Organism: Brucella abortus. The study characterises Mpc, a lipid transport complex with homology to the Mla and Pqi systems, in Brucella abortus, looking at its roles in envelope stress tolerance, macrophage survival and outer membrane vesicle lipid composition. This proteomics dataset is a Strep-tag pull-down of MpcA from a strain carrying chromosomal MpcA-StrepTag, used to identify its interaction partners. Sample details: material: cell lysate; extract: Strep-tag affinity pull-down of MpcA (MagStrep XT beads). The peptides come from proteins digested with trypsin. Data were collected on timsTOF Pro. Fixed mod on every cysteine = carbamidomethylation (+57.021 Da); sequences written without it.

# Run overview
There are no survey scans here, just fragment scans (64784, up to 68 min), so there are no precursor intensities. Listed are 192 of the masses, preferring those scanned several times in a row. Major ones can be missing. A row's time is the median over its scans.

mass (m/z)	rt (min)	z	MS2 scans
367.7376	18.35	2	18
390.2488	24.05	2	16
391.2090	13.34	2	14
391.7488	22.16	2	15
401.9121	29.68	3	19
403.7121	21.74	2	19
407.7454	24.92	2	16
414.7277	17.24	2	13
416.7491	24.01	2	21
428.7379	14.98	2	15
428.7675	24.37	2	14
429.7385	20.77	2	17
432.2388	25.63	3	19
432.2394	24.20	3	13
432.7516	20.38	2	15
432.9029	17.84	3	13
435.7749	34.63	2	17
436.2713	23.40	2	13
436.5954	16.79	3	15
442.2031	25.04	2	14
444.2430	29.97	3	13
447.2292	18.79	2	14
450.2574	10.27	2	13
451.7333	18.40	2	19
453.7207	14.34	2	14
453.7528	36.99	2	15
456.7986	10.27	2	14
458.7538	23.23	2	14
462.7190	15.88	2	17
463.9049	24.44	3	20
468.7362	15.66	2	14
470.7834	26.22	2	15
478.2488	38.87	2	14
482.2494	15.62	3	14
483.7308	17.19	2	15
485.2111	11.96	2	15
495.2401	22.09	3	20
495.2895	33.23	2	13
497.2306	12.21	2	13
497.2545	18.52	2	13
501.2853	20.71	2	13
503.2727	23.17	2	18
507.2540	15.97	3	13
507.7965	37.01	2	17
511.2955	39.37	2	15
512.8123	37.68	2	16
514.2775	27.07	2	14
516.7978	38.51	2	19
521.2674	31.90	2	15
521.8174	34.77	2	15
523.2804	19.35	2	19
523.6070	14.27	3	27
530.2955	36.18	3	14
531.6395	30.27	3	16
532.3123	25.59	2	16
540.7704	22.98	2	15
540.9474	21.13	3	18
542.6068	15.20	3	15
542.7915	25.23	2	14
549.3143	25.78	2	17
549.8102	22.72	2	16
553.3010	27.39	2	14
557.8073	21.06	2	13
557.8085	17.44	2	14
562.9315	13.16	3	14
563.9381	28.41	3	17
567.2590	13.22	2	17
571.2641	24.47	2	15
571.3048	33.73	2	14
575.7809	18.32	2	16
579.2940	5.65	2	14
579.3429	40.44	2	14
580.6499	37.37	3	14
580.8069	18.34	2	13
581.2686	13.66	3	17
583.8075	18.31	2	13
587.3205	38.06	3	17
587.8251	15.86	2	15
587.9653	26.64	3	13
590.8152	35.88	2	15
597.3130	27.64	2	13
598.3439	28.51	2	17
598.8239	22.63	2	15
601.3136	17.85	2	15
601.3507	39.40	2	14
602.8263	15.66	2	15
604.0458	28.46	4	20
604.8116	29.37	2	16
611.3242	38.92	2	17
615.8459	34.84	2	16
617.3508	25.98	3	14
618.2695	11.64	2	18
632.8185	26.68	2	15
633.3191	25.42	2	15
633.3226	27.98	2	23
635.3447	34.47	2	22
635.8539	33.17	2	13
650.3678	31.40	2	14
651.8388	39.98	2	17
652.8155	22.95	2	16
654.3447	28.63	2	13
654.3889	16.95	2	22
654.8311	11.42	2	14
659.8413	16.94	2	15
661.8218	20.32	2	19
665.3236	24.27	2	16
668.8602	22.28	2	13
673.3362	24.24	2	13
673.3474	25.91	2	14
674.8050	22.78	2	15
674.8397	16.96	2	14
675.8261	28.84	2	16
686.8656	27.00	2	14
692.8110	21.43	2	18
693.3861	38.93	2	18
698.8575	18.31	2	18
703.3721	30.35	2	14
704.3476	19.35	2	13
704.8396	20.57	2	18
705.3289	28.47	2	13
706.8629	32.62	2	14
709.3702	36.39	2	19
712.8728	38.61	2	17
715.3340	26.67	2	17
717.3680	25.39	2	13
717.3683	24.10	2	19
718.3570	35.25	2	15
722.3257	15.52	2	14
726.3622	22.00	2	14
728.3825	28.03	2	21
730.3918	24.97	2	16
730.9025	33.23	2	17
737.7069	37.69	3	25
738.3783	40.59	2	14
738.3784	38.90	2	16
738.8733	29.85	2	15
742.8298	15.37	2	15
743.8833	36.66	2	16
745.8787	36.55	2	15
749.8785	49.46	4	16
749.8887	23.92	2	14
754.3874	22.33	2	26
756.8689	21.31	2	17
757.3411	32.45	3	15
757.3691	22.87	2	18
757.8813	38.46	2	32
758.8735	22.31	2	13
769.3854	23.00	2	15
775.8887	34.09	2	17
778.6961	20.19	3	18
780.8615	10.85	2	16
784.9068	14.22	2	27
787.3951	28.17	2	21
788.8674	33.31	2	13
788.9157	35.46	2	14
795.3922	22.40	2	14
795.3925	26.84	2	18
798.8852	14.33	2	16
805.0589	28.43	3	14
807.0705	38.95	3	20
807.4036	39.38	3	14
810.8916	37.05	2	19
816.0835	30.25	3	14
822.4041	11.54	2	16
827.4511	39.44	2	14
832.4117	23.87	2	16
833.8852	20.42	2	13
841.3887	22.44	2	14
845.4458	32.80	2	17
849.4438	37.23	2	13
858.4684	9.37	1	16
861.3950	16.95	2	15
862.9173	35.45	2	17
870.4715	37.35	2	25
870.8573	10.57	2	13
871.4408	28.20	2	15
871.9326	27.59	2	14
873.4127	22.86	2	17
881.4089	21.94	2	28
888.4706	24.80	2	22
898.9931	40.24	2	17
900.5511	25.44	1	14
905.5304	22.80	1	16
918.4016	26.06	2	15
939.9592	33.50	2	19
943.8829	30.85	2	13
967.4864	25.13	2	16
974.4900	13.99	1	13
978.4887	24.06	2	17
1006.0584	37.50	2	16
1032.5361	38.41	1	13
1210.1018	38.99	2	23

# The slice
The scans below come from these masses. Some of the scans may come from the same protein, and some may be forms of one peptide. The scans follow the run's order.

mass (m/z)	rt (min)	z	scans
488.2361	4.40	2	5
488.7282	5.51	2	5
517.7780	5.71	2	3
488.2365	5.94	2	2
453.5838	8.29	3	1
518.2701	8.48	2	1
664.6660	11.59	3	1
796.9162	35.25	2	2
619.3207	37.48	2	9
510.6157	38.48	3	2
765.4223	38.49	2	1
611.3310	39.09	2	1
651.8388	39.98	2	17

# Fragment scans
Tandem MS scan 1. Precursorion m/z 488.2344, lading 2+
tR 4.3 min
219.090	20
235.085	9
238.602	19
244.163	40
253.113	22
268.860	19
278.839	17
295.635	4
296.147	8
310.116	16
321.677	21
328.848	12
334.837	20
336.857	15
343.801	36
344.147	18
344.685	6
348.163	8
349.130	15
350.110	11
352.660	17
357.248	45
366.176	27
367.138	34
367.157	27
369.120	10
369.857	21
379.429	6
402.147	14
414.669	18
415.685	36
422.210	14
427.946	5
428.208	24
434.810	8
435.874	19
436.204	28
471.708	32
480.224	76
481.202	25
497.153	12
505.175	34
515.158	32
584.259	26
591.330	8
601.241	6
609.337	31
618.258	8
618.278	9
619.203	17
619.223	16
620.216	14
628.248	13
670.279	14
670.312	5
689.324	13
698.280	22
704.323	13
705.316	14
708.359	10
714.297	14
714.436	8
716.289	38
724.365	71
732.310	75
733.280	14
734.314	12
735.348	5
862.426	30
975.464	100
Fragment ions: 235.085 (b2-NH3); 244.163 (y2); 310.116 (b5++); 349.130 (b3-H2O); 350.110 (b3-NH3); 357.248 (y3); 366.176 (int HDL); 367.138 (b3); 422.210 (y7-H2O++); 481.202 (int DHDL); 591.330 (y5-H2O); 609.337 (y5); 619.223 (b5); 714.297 (b6-H2O); 724.365 (y6); 732.310 (b6); 975.464 (prec)
Proposed peptides: {"NHDHDLPK": "98%"}
Source protein: Large ribosomal subunit protein uL4 (rplD, Q57CQ9)

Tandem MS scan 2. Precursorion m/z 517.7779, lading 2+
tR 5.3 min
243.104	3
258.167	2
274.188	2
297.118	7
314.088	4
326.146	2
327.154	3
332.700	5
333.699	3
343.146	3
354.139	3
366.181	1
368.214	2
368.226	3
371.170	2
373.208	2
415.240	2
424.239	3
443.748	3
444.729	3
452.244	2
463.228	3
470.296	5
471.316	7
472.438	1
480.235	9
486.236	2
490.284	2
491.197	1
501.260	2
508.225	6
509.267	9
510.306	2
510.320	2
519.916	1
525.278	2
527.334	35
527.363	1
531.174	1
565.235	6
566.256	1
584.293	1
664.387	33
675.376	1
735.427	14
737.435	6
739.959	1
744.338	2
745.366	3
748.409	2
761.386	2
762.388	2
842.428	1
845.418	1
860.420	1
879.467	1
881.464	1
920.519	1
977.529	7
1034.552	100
Fragment ions: 274.188 (y2); 332.700 (y6++); 354.139 (b5-NH3); 368.214 (y7++); 371.170 (b5); 452.244 (y9-NH3++); 480.235 (a6); 491.197 (b6-NH3); 508.225 (b6); 509.267 (prec-NH3++); 510.306 (y5-NH3); 527.334 (y5); 664.387 (y6); 735.427 (y7); 744.338 (b9-NH3); 842.428 (b10-H2O); 860.420 (b10); 920.519 (y9); 977.529 (y10); 1034.552 (prec)
Proposed peptides: {"GGGQAHGPVVR": "99%"}
Source protein: Large ribosomal subunit protein uL4 (rplD, Q57CQ9)

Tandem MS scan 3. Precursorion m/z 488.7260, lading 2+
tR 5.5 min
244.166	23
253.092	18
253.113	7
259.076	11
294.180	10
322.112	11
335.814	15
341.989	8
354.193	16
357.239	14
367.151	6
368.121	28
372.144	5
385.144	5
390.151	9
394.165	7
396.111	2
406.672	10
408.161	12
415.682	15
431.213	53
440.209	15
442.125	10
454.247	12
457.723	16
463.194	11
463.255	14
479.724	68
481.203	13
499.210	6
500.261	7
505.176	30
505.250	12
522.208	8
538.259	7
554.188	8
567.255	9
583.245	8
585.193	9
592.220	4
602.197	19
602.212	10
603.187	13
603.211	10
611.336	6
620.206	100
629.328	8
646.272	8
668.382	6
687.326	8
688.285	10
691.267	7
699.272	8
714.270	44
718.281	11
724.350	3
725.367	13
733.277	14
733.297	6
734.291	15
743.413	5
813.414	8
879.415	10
Compared with scan 1, this peptide measures about 0.98 Da heavier. Recurring here: that scan's y2 and y6. Shifted by that mass: that scan's b3 to 368.121, b5 to 620.206, b6 to 733.297.
Fragment ions: 244.166 (y2); 253.092 (b2); 367.151 (b6++); 368.121 (b3); 390.151 (int HDH); 406.672 (b7-H2O++); 415.682 (b7++); 431.213 (y7++); 479.724 (prec-H2O++); 481.203 (int DHDL); 505.176 (b4); 602.197 (b5-H2O); 603.187 (b5-NH3); 620.206 (b5); 724.350 (y6); 733.297 (b6)
Proposed peptides: {"N(deam)HDHDLPK": "99%"}
Source protein: Large ribosomal subunit protein uL4 (rplD, Q57CQ9)

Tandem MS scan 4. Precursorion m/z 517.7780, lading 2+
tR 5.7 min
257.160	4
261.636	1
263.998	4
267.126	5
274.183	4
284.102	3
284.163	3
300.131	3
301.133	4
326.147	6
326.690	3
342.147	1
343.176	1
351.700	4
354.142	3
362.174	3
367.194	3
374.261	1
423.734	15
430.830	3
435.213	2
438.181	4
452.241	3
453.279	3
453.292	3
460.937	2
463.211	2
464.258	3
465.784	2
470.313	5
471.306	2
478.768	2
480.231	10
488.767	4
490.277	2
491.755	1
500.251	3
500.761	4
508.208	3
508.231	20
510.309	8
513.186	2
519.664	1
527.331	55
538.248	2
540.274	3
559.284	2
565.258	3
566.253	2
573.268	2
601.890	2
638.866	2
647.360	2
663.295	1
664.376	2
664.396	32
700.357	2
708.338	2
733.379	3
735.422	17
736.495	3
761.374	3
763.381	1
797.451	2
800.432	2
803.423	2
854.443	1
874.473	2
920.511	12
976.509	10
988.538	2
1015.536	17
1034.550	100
The same precursor as scan 2 and at about the same time. Shared peaks include scan 2's b6, y2, y5, y6, y7 and y9.
Fragment ions: 257.160 (y2-NH3); 274.183 (y2); 300.131 (b4); 354.142 (b5-NH3); 423.734 (y8-NH3++); 452.241 (y9-NH3++); 453.279 (y4-NH3); 470.313 (y4); 480.231 (a6); 508.231 (b6); 510.309 (y5-NH3); 527.331 (y5); 565.258 (b7); 647.360 (y6-NH3); 664.396 (y6); 733.379 (a9); 735.422 (y7); 761.374 (b9); 920.511 (y9); 1034.550 (prec)
Proposed peptides: {"GGGQAHGPVVR": "99%"}
Source protein: Large ribosomal subunit protein uL4 (rplD, Q57CQ9)

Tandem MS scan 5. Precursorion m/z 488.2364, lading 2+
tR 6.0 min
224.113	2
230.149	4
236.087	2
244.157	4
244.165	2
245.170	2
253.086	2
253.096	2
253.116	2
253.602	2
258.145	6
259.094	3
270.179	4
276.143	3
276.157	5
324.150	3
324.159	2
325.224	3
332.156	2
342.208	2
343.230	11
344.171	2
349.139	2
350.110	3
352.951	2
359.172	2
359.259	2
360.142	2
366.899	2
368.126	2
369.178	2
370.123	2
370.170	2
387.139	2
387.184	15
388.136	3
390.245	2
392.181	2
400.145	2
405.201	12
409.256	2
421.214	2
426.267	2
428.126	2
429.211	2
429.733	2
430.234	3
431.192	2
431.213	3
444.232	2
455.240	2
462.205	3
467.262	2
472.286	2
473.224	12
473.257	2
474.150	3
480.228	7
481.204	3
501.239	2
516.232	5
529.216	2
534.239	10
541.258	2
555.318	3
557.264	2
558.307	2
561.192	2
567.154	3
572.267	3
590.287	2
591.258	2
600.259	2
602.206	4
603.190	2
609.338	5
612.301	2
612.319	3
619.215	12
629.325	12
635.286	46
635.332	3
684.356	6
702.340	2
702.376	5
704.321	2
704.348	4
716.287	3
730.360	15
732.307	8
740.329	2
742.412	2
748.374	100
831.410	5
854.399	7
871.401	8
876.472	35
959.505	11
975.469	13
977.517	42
The same precursor as scan 1, but 2 min later. Recurring here: that scan's b5, b6, y2 and y5.
Fragment ions: 224.113 (a2); 244.165 (y2); 350.110 (b3-NH3); 431.213 (y7++); 602.206 (b5-NH3); 609.338 (y5); 619.215 (b5); 732.307 (b6)
Proposed peptides: {"NHDHDLPK": "90%"}
Source protein: Large ribosomal subunit protein uL4 (rplD, Q57CQ9)

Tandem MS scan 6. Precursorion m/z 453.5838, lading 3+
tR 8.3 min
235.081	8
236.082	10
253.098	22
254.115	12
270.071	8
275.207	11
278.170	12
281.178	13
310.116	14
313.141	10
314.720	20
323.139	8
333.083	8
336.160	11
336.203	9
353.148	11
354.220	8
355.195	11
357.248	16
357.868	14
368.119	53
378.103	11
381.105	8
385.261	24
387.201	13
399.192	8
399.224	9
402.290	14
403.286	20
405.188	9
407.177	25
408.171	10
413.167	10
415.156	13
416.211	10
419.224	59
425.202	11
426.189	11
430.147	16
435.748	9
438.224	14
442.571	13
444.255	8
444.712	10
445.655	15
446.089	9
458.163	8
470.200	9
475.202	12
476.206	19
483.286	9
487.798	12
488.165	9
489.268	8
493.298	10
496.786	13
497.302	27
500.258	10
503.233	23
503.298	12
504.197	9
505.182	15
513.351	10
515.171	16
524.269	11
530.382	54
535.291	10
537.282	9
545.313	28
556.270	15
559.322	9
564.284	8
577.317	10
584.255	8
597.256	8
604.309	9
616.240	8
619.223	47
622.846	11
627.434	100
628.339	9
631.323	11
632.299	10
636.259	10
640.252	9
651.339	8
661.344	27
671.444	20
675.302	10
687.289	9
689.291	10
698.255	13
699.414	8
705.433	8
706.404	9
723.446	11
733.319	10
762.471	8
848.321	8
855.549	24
Relative to scan 5, this peptide measures about 383.27 Da heavier. Recurring here: that scan's b5. Moved by the same mass, divided by the ion's charge: that scan's y2 to 627.434 (y5 here), y7++ to 622.846 (y10++ here).
Fragment ions: 235.081 (b2-NH3); 310.116 (b5++); 385.261 (y3-NH3); 402.290 (y3); 476.206 (a4); 487.798 (y8-H2O++); 504.197 (b4); 505.182 (int HDHD); 513.351 (y4-NH3); 530.382 (y4); 545.313 (y9-H2O++); 619.223 (b5); 622.846 (y10++); 627.434 (y5); 855.549 (y7)
Proposed peptides: {"NHDHDLPKKVR": "99%"}
Source protein: Large ribosomal subunit protein uL4 (rplD, Q57CQ9)

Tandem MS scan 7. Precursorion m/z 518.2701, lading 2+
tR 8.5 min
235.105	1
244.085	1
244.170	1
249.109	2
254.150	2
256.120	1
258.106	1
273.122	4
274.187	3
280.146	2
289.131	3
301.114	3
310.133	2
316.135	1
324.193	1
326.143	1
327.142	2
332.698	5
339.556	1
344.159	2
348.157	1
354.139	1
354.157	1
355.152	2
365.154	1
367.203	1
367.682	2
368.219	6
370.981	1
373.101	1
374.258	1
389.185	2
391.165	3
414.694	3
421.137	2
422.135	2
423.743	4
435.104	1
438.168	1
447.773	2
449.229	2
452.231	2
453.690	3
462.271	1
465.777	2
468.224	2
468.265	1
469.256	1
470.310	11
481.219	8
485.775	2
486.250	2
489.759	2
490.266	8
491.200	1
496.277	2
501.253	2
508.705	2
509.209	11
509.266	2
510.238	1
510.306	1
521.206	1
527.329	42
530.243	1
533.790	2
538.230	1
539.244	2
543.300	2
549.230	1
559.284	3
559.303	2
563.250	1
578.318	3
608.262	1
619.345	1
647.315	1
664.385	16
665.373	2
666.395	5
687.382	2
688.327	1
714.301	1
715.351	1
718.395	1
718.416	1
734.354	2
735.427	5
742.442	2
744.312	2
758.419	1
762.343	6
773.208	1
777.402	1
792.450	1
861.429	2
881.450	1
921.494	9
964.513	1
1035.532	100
Relative to scan 4, the neutral mass is about 0.98 Da heavier. Shared peaks include scan 4's y2, y4, y5, y6 and y7. Shifted by that mass: scan 4's b4 to 301.114, b6 to 509.209, b9 to 762.343, y9 to 921.494.
Fragment ions: 254.150 (int GPV); 258.106 (int GQ(deam)A); 274.187 (y2); 301.114 (b4); 332.698 (y6++); 354.139 (b5-H2O); 368.219 (y7++); 470.310 (y4); 489.759 (y10++); 491.200 (b6-H2O); 509.209 (b6); 509.266 (prec-H2O++); 510.306 (y5-NH3); 527.329 (y5); 664.385 (y6); 718.395 (y7-NH3); 734.354 (a9); 735.427 (y7); 762.343 (b9); 861.429 (b10); 921.494 (y9); 1035.532 (prec)
Proposed peptides: {"GGGQ(deam)AHGPVVR": "98%"}
Source protein: Large ribosomal subunit protein uL4 (rplD, Q57CQ9)

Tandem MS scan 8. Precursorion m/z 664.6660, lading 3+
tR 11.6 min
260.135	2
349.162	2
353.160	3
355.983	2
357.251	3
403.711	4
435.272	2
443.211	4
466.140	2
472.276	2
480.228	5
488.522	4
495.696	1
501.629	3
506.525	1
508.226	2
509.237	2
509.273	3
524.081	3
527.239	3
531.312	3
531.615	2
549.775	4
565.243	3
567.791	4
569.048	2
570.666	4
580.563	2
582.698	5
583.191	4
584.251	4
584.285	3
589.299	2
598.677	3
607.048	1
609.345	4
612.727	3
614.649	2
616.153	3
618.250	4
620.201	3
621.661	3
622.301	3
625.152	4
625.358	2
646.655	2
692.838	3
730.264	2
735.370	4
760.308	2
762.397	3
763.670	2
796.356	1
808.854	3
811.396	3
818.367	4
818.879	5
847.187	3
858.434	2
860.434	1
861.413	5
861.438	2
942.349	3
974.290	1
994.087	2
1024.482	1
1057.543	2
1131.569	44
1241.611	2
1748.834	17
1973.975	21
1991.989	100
Against scan 1, this peptide measures about 1016.52 Da heavier. The peaks in common include that scan's y3 and y5. Moved by the same mass, divided by the ion's charge: that scan's b5++ to 818.367 (b16++ here), b6 to 1748.834 (b17 here).
Fragment ions: 353.160 (b5-H2O); 357.251 (y3); 472.276 (y4); 480.228 (a6); 508.226 (b6); 565.243 (b7); 609.345 (y5); 818.367 (b16++); 860.434 (b10); 861.413 (y7); 1131.569 (b12); 1748.834 (b17); 1991.989 (prec)
Proposed peptides: {"GGGQAHGPVVRN(deam)HDHDLPK": "90%"}
Source protein: Large ribosomal subunit protein uL4 (rplD, Q57CQ9)

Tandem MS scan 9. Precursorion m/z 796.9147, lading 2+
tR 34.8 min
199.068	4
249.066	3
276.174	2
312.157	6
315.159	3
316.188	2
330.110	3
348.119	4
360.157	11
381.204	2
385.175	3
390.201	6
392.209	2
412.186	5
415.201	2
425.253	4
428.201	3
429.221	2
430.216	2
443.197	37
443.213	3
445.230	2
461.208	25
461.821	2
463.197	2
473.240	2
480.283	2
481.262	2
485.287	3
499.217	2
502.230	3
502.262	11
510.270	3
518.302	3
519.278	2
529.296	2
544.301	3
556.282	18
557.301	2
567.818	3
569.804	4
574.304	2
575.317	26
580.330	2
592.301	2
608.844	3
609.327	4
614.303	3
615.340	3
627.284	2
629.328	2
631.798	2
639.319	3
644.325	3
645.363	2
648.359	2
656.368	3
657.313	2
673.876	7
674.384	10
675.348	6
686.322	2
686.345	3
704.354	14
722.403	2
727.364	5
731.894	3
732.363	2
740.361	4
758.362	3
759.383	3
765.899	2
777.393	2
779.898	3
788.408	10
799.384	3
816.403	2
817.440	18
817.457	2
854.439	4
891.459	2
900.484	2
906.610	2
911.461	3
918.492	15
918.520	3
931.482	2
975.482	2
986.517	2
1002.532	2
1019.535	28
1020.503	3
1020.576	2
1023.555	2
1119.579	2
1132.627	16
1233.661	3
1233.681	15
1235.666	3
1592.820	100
Fragment ions: 316.188 (int TIT); 360.157 (b3); 390.201 (y4); 443.197 (b4-H2O); 445.230 (int TTLE); 461.208 (b4); 510.270 (y10++); 518.302 (y5); 556.282 (b5-H2O); 557.301 (y6-H2O); 575.317 (y6); 673.876 (y13++); 674.384 (y13++ isotope); 675.348 (b6); 686.345 (y7-H2O); 704.354 (y7); 758.362 (b7-H2O); 788.408 (prec-NH3++); 817.440 (y8); 900.484 (y9-H2O); 918.492 (y9); 1019.535 (y10); 1132.627 (y11); 1233.661 (y12); 1592.820 (prec)
Proposed peptides: {"MDLTITTLEGKDAGK": "99%"}
Source protein: Large ribosomal subunit protein uL4 (rplD, Q57CQ9)

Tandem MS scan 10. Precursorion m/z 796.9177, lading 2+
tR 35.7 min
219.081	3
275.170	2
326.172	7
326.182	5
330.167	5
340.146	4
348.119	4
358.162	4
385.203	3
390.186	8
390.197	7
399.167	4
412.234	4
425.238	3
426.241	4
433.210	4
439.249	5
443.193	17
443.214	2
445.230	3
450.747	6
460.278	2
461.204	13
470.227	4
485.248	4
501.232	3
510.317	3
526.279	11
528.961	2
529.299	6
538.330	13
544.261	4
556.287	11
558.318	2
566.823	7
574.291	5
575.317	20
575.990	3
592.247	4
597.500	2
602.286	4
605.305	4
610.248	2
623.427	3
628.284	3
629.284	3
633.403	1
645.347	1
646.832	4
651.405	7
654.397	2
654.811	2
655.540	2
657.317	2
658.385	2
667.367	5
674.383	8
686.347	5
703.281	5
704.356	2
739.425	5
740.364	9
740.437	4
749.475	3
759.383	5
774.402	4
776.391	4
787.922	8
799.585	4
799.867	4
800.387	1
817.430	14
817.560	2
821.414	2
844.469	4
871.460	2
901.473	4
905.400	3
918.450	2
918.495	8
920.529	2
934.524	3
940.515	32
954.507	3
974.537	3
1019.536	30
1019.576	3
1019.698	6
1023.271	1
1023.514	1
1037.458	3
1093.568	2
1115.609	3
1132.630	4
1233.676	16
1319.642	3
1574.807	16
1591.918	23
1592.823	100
The same precursor as scan 9. Shared peaks include that scan's y4, y6, y7, y8, y9, y10, y11 and y12.
Fragment ions: 219.081 (a2); 275.170 (y3); 330.167 (int DLT); 390.197 (y4); 433.210 (a4); 443.193 (b4-H2O); 445.230 (int TTLE); 450.747 (y9-H2O++); 461.204 (b4); 556.287 (b5-H2O); 566.823 (y11++); 574.291 (b5); 575.317 (y6); 657.317 (b6-H2O); 686.347 (y7-H2O); 704.356 (y7); 776.391 (b7); 787.922 (prec-H2O++); 817.430 (y8); 871.460 (b8-H2O); 901.473 (y9-NH3); 918.495 (y9); 1019.536 (y10); 1115.609 (y11-NH3); 1132.630 (y11); 1233.676 (y12); 1592.823 (prec)
Proposed peptides: {"MDLTITTLEGKDAGK": "99%"}
Source protein: Large ribosomal subunit protein uL4 (rplD, Q57CQ9)

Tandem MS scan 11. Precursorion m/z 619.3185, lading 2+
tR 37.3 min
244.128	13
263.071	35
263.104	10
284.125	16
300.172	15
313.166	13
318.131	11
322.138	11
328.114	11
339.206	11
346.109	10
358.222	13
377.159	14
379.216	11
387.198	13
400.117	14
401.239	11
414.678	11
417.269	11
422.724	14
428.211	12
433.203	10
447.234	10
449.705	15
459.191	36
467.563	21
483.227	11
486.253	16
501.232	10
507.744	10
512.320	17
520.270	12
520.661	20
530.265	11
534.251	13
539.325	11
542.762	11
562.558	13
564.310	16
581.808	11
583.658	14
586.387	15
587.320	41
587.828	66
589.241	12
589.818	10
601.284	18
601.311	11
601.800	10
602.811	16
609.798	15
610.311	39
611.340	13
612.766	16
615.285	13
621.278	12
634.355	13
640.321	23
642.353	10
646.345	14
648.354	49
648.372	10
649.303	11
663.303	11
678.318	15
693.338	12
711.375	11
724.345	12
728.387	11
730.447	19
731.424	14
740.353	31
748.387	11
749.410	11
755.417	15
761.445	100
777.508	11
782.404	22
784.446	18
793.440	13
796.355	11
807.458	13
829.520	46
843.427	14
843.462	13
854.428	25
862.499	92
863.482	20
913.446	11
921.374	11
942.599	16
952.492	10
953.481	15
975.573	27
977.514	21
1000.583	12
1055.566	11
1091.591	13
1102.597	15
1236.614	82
Fragment ions: 263.071 (b2); 459.191 (b4-H2O); 587.320 (prec-CH4SO++); 610.311 (prec-H2O++); 648.354 (y6); 728.387 (b7-CH4SO); 761.445 (y7); 862.499 (y8); 975.573 (y9)
Proposed peptides: {"M(ox)DLTITTLEGK": "90%"}
Source protein: Large ribosomal subunit protein uL4 (rplD, Q57CQ9)

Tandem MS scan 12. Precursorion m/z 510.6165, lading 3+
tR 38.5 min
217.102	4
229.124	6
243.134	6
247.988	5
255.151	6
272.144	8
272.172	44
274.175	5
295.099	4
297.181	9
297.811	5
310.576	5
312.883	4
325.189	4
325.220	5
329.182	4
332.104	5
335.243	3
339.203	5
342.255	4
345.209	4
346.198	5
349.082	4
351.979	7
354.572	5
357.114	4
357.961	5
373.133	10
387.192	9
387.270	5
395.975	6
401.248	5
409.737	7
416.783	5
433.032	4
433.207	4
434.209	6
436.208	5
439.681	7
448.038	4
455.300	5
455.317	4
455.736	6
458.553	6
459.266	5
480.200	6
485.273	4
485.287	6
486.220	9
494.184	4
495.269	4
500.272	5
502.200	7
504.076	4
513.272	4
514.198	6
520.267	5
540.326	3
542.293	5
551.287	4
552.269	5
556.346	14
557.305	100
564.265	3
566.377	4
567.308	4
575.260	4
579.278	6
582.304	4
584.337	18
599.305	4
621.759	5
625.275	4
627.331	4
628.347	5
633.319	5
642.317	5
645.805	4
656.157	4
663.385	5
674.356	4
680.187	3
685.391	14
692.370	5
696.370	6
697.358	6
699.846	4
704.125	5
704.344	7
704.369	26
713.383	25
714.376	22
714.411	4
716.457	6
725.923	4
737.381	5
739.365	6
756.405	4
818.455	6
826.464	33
Fragment ions: 272.172 (y2); 373.133 (int NEE); 387.192 (y3); 433.207 (int FGLD); 455.300 (b4); 485.273 (int KLNE); 486.220 (int LNEE); 556.346 (a5); 557.305 (y5); 567.308 (b5-NH3); 584.337 (b5); 685.391 (a6); 696.370 (b6-NH3); 704.369 (y6); 713.383 (b6); 826.464 (b7)
Proposed peptides: {"VKLNEEIFGLDPR": "99%"}
Source protein: Large ribosomal subunit protein uL4 (rplD, Q57CQ9)

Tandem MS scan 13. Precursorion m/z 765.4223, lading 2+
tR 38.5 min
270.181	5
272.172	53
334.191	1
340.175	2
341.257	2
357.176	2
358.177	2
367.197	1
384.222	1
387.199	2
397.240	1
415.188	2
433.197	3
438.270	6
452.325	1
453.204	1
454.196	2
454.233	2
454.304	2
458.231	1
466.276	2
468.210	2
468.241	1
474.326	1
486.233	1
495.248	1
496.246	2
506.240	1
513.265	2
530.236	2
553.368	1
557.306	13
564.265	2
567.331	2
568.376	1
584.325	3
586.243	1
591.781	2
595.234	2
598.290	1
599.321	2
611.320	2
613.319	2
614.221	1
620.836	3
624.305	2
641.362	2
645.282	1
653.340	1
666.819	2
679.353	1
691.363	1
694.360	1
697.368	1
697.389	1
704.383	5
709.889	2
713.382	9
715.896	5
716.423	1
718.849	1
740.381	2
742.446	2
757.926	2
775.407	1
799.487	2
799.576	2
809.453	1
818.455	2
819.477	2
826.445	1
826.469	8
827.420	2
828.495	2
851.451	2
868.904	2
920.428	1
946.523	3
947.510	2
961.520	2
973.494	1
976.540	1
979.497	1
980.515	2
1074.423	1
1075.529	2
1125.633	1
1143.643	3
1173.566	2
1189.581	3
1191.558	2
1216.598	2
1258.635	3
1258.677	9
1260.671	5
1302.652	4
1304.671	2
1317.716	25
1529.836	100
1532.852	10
The same neutral mass as scan 12, at another charge and at about the same time. Recurring here: that scan's b6, b7, y2, y3, y5 and y6.
Fragment ions: 272.172 (y2); 341.257 (b3); 357.176 (int LNE); 387.199 (y3); 438.270 (b4-NH3); 557.306 (y5); 620.836 (b11-H2O++); 704.383 (y6); 713.382 (b6); 715.896 (y12++); 809.453 (b7-NH3); 826.469 (b7); 1075.529 (y9); 1125.633 (b10-H2O); 1143.643 (b10); 1189.581 (y10); 1258.677 (b11); 1302.652 (y11); 1529.836 (prec)
Proposed peptides: {"VKLNEEIFGLDPR": "99%"}
Source protein: Large ribosomal subunit protein uL4 (rplD, Q57CQ9)

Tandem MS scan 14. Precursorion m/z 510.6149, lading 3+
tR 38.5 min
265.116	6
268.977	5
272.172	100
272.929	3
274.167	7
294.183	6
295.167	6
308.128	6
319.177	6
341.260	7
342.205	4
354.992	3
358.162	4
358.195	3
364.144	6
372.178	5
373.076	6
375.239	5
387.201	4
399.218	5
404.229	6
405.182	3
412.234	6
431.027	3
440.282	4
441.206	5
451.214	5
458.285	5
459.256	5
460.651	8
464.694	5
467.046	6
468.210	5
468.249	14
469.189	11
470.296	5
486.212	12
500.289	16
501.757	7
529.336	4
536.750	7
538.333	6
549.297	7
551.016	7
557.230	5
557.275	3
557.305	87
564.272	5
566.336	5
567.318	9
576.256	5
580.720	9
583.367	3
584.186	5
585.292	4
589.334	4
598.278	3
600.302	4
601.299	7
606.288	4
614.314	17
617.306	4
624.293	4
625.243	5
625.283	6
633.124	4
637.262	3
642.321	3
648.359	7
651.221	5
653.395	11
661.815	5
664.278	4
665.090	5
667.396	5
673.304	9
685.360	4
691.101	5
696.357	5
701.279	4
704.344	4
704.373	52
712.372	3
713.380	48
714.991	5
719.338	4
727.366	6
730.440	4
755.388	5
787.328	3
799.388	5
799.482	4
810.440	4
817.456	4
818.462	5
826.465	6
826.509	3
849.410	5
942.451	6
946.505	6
Same precursor as scan 12 and at about the same time. Shared peaks include scan 12's b6, b7, y2, y3, y5 and y6.
Fragment ions: 272.172 (y2); 341.260 (b3); 372.178 (int EEI); 387.201 (y3); 500.289 (y4); 557.305 (y5); 566.336 (b5-H2O); 567.318 (b5-NH3); 696.357 (b6-NH3); 704.373 (y6); 713.380 (b6); 817.456 (y7); 826.465 (b7); 946.505 (y8)
Proposed peptides: {"VKLNEEIFGLDPR": "99%"}
Source protein: Large ribosomal subunit protein uL4 (rplD, Q57CQ9)

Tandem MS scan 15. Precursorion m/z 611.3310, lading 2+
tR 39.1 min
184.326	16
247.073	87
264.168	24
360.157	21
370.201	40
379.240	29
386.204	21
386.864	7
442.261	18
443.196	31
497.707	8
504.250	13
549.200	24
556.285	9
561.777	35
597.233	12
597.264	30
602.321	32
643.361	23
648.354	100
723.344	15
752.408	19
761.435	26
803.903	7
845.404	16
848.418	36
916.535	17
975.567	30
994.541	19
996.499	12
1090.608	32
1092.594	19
Against scan 11, this peptide measures about 15.97 Da lighter. Recurring here: that scan's y6, y7 and y9.
Fragment ions: 247.073 (b2); 360.157 (b3); 443.196 (b4-H2O); 602.321 (prec-H2O++); 648.354 (y6); 761.435 (y7); 975.567 (y9)
Proposed peptides: {"MDLTITTLEGK": "90%"}
Source protein: Large ribosomal subunit protein uL4 (rplD, Q57CQ9)

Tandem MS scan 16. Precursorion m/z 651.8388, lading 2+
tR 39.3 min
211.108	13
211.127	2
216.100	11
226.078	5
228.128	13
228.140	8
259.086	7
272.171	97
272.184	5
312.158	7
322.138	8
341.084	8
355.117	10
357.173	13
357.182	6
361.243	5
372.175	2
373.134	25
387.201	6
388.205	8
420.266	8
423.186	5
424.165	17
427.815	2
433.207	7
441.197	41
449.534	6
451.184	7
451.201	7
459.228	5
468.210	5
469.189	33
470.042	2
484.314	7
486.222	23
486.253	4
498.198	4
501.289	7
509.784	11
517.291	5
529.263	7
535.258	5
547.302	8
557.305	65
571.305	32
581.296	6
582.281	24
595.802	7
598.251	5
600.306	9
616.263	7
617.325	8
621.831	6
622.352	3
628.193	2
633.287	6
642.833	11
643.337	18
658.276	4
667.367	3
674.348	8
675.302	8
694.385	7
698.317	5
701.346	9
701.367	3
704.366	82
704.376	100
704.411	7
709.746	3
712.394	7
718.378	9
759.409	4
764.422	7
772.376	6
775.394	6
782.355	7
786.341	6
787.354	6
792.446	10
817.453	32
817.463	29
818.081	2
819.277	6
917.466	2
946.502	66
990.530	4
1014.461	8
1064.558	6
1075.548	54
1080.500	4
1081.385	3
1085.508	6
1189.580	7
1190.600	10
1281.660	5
Against scan 14, this peptide measures about 227.16 Da lighter. The peaks in common include scan 14's y2, y3, y5, y6, y7 and y8. Moved by the same mass: that scan's b6 to 486.222 (b4 here).
Fragment ions: 211.108 (b2-NH3); 272.171 (y2); 357.173 (b3); 372.175 (int EEI); 373.134 (int NEE); 387.201 (y3); 433.207 (int FGLD); 468.210 (b4-H2O); 469.189 (b4-NH3); 486.222 (b4); 529.263 (y9-H2O++); 557.305 (y5); 581.296 (b5-H2O); 582.281 (b5-NH3); 642.833 (prec-H2O++); 643.337 (prec-NH3++); 704.376 (y6); 817.453 (y7); 946.502 (y8); 1014.461 (b9-NH3); 1075.548 (y9); 1189.580 (y10)
Proposed peptides: {"LNEEIFGLDPR": "99%"}
Source protein: Large ribosomal subunit protein uL4 (rplD, Q57CQ9)

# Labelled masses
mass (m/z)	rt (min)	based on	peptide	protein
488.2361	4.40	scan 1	NHDHDLPK	rplD
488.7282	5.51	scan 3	N(deam)HDHDLPK	rplD
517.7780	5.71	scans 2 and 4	GGGQAHGPVVR	rplD
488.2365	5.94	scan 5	NHDHDLPK	rplD
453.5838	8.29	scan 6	NHDHDLPKKVR	rplD
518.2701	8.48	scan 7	GGGQ(deam)AHGPVVR	rplD
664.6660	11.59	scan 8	GGGQAHGPVVRN(deam)HDHDLPK	rplD
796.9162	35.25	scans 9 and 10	MDLTITTLEGKDAGK	rplD
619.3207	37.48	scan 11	M(ox)DLTITTLEGK	rplD
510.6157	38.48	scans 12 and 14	VKLNEEIFGLDPR	rplD
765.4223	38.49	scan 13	VKLNEEIFGLDPR	rplD
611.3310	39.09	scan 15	MDLTITTLEGK	rplD
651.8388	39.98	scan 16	LNEEIFGLDPR	rplD

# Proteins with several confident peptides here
- Scans 1, 2, 3, 4, 5, 6, 7, 8, 9, 10, 11, 12, 13, 14, 15 and 16: 8 peptides of Large ribosomal subunit protein uL4 (rplD, Q57CQ9). These scans cover residues 1-28 and 84-105 of its 206 residues.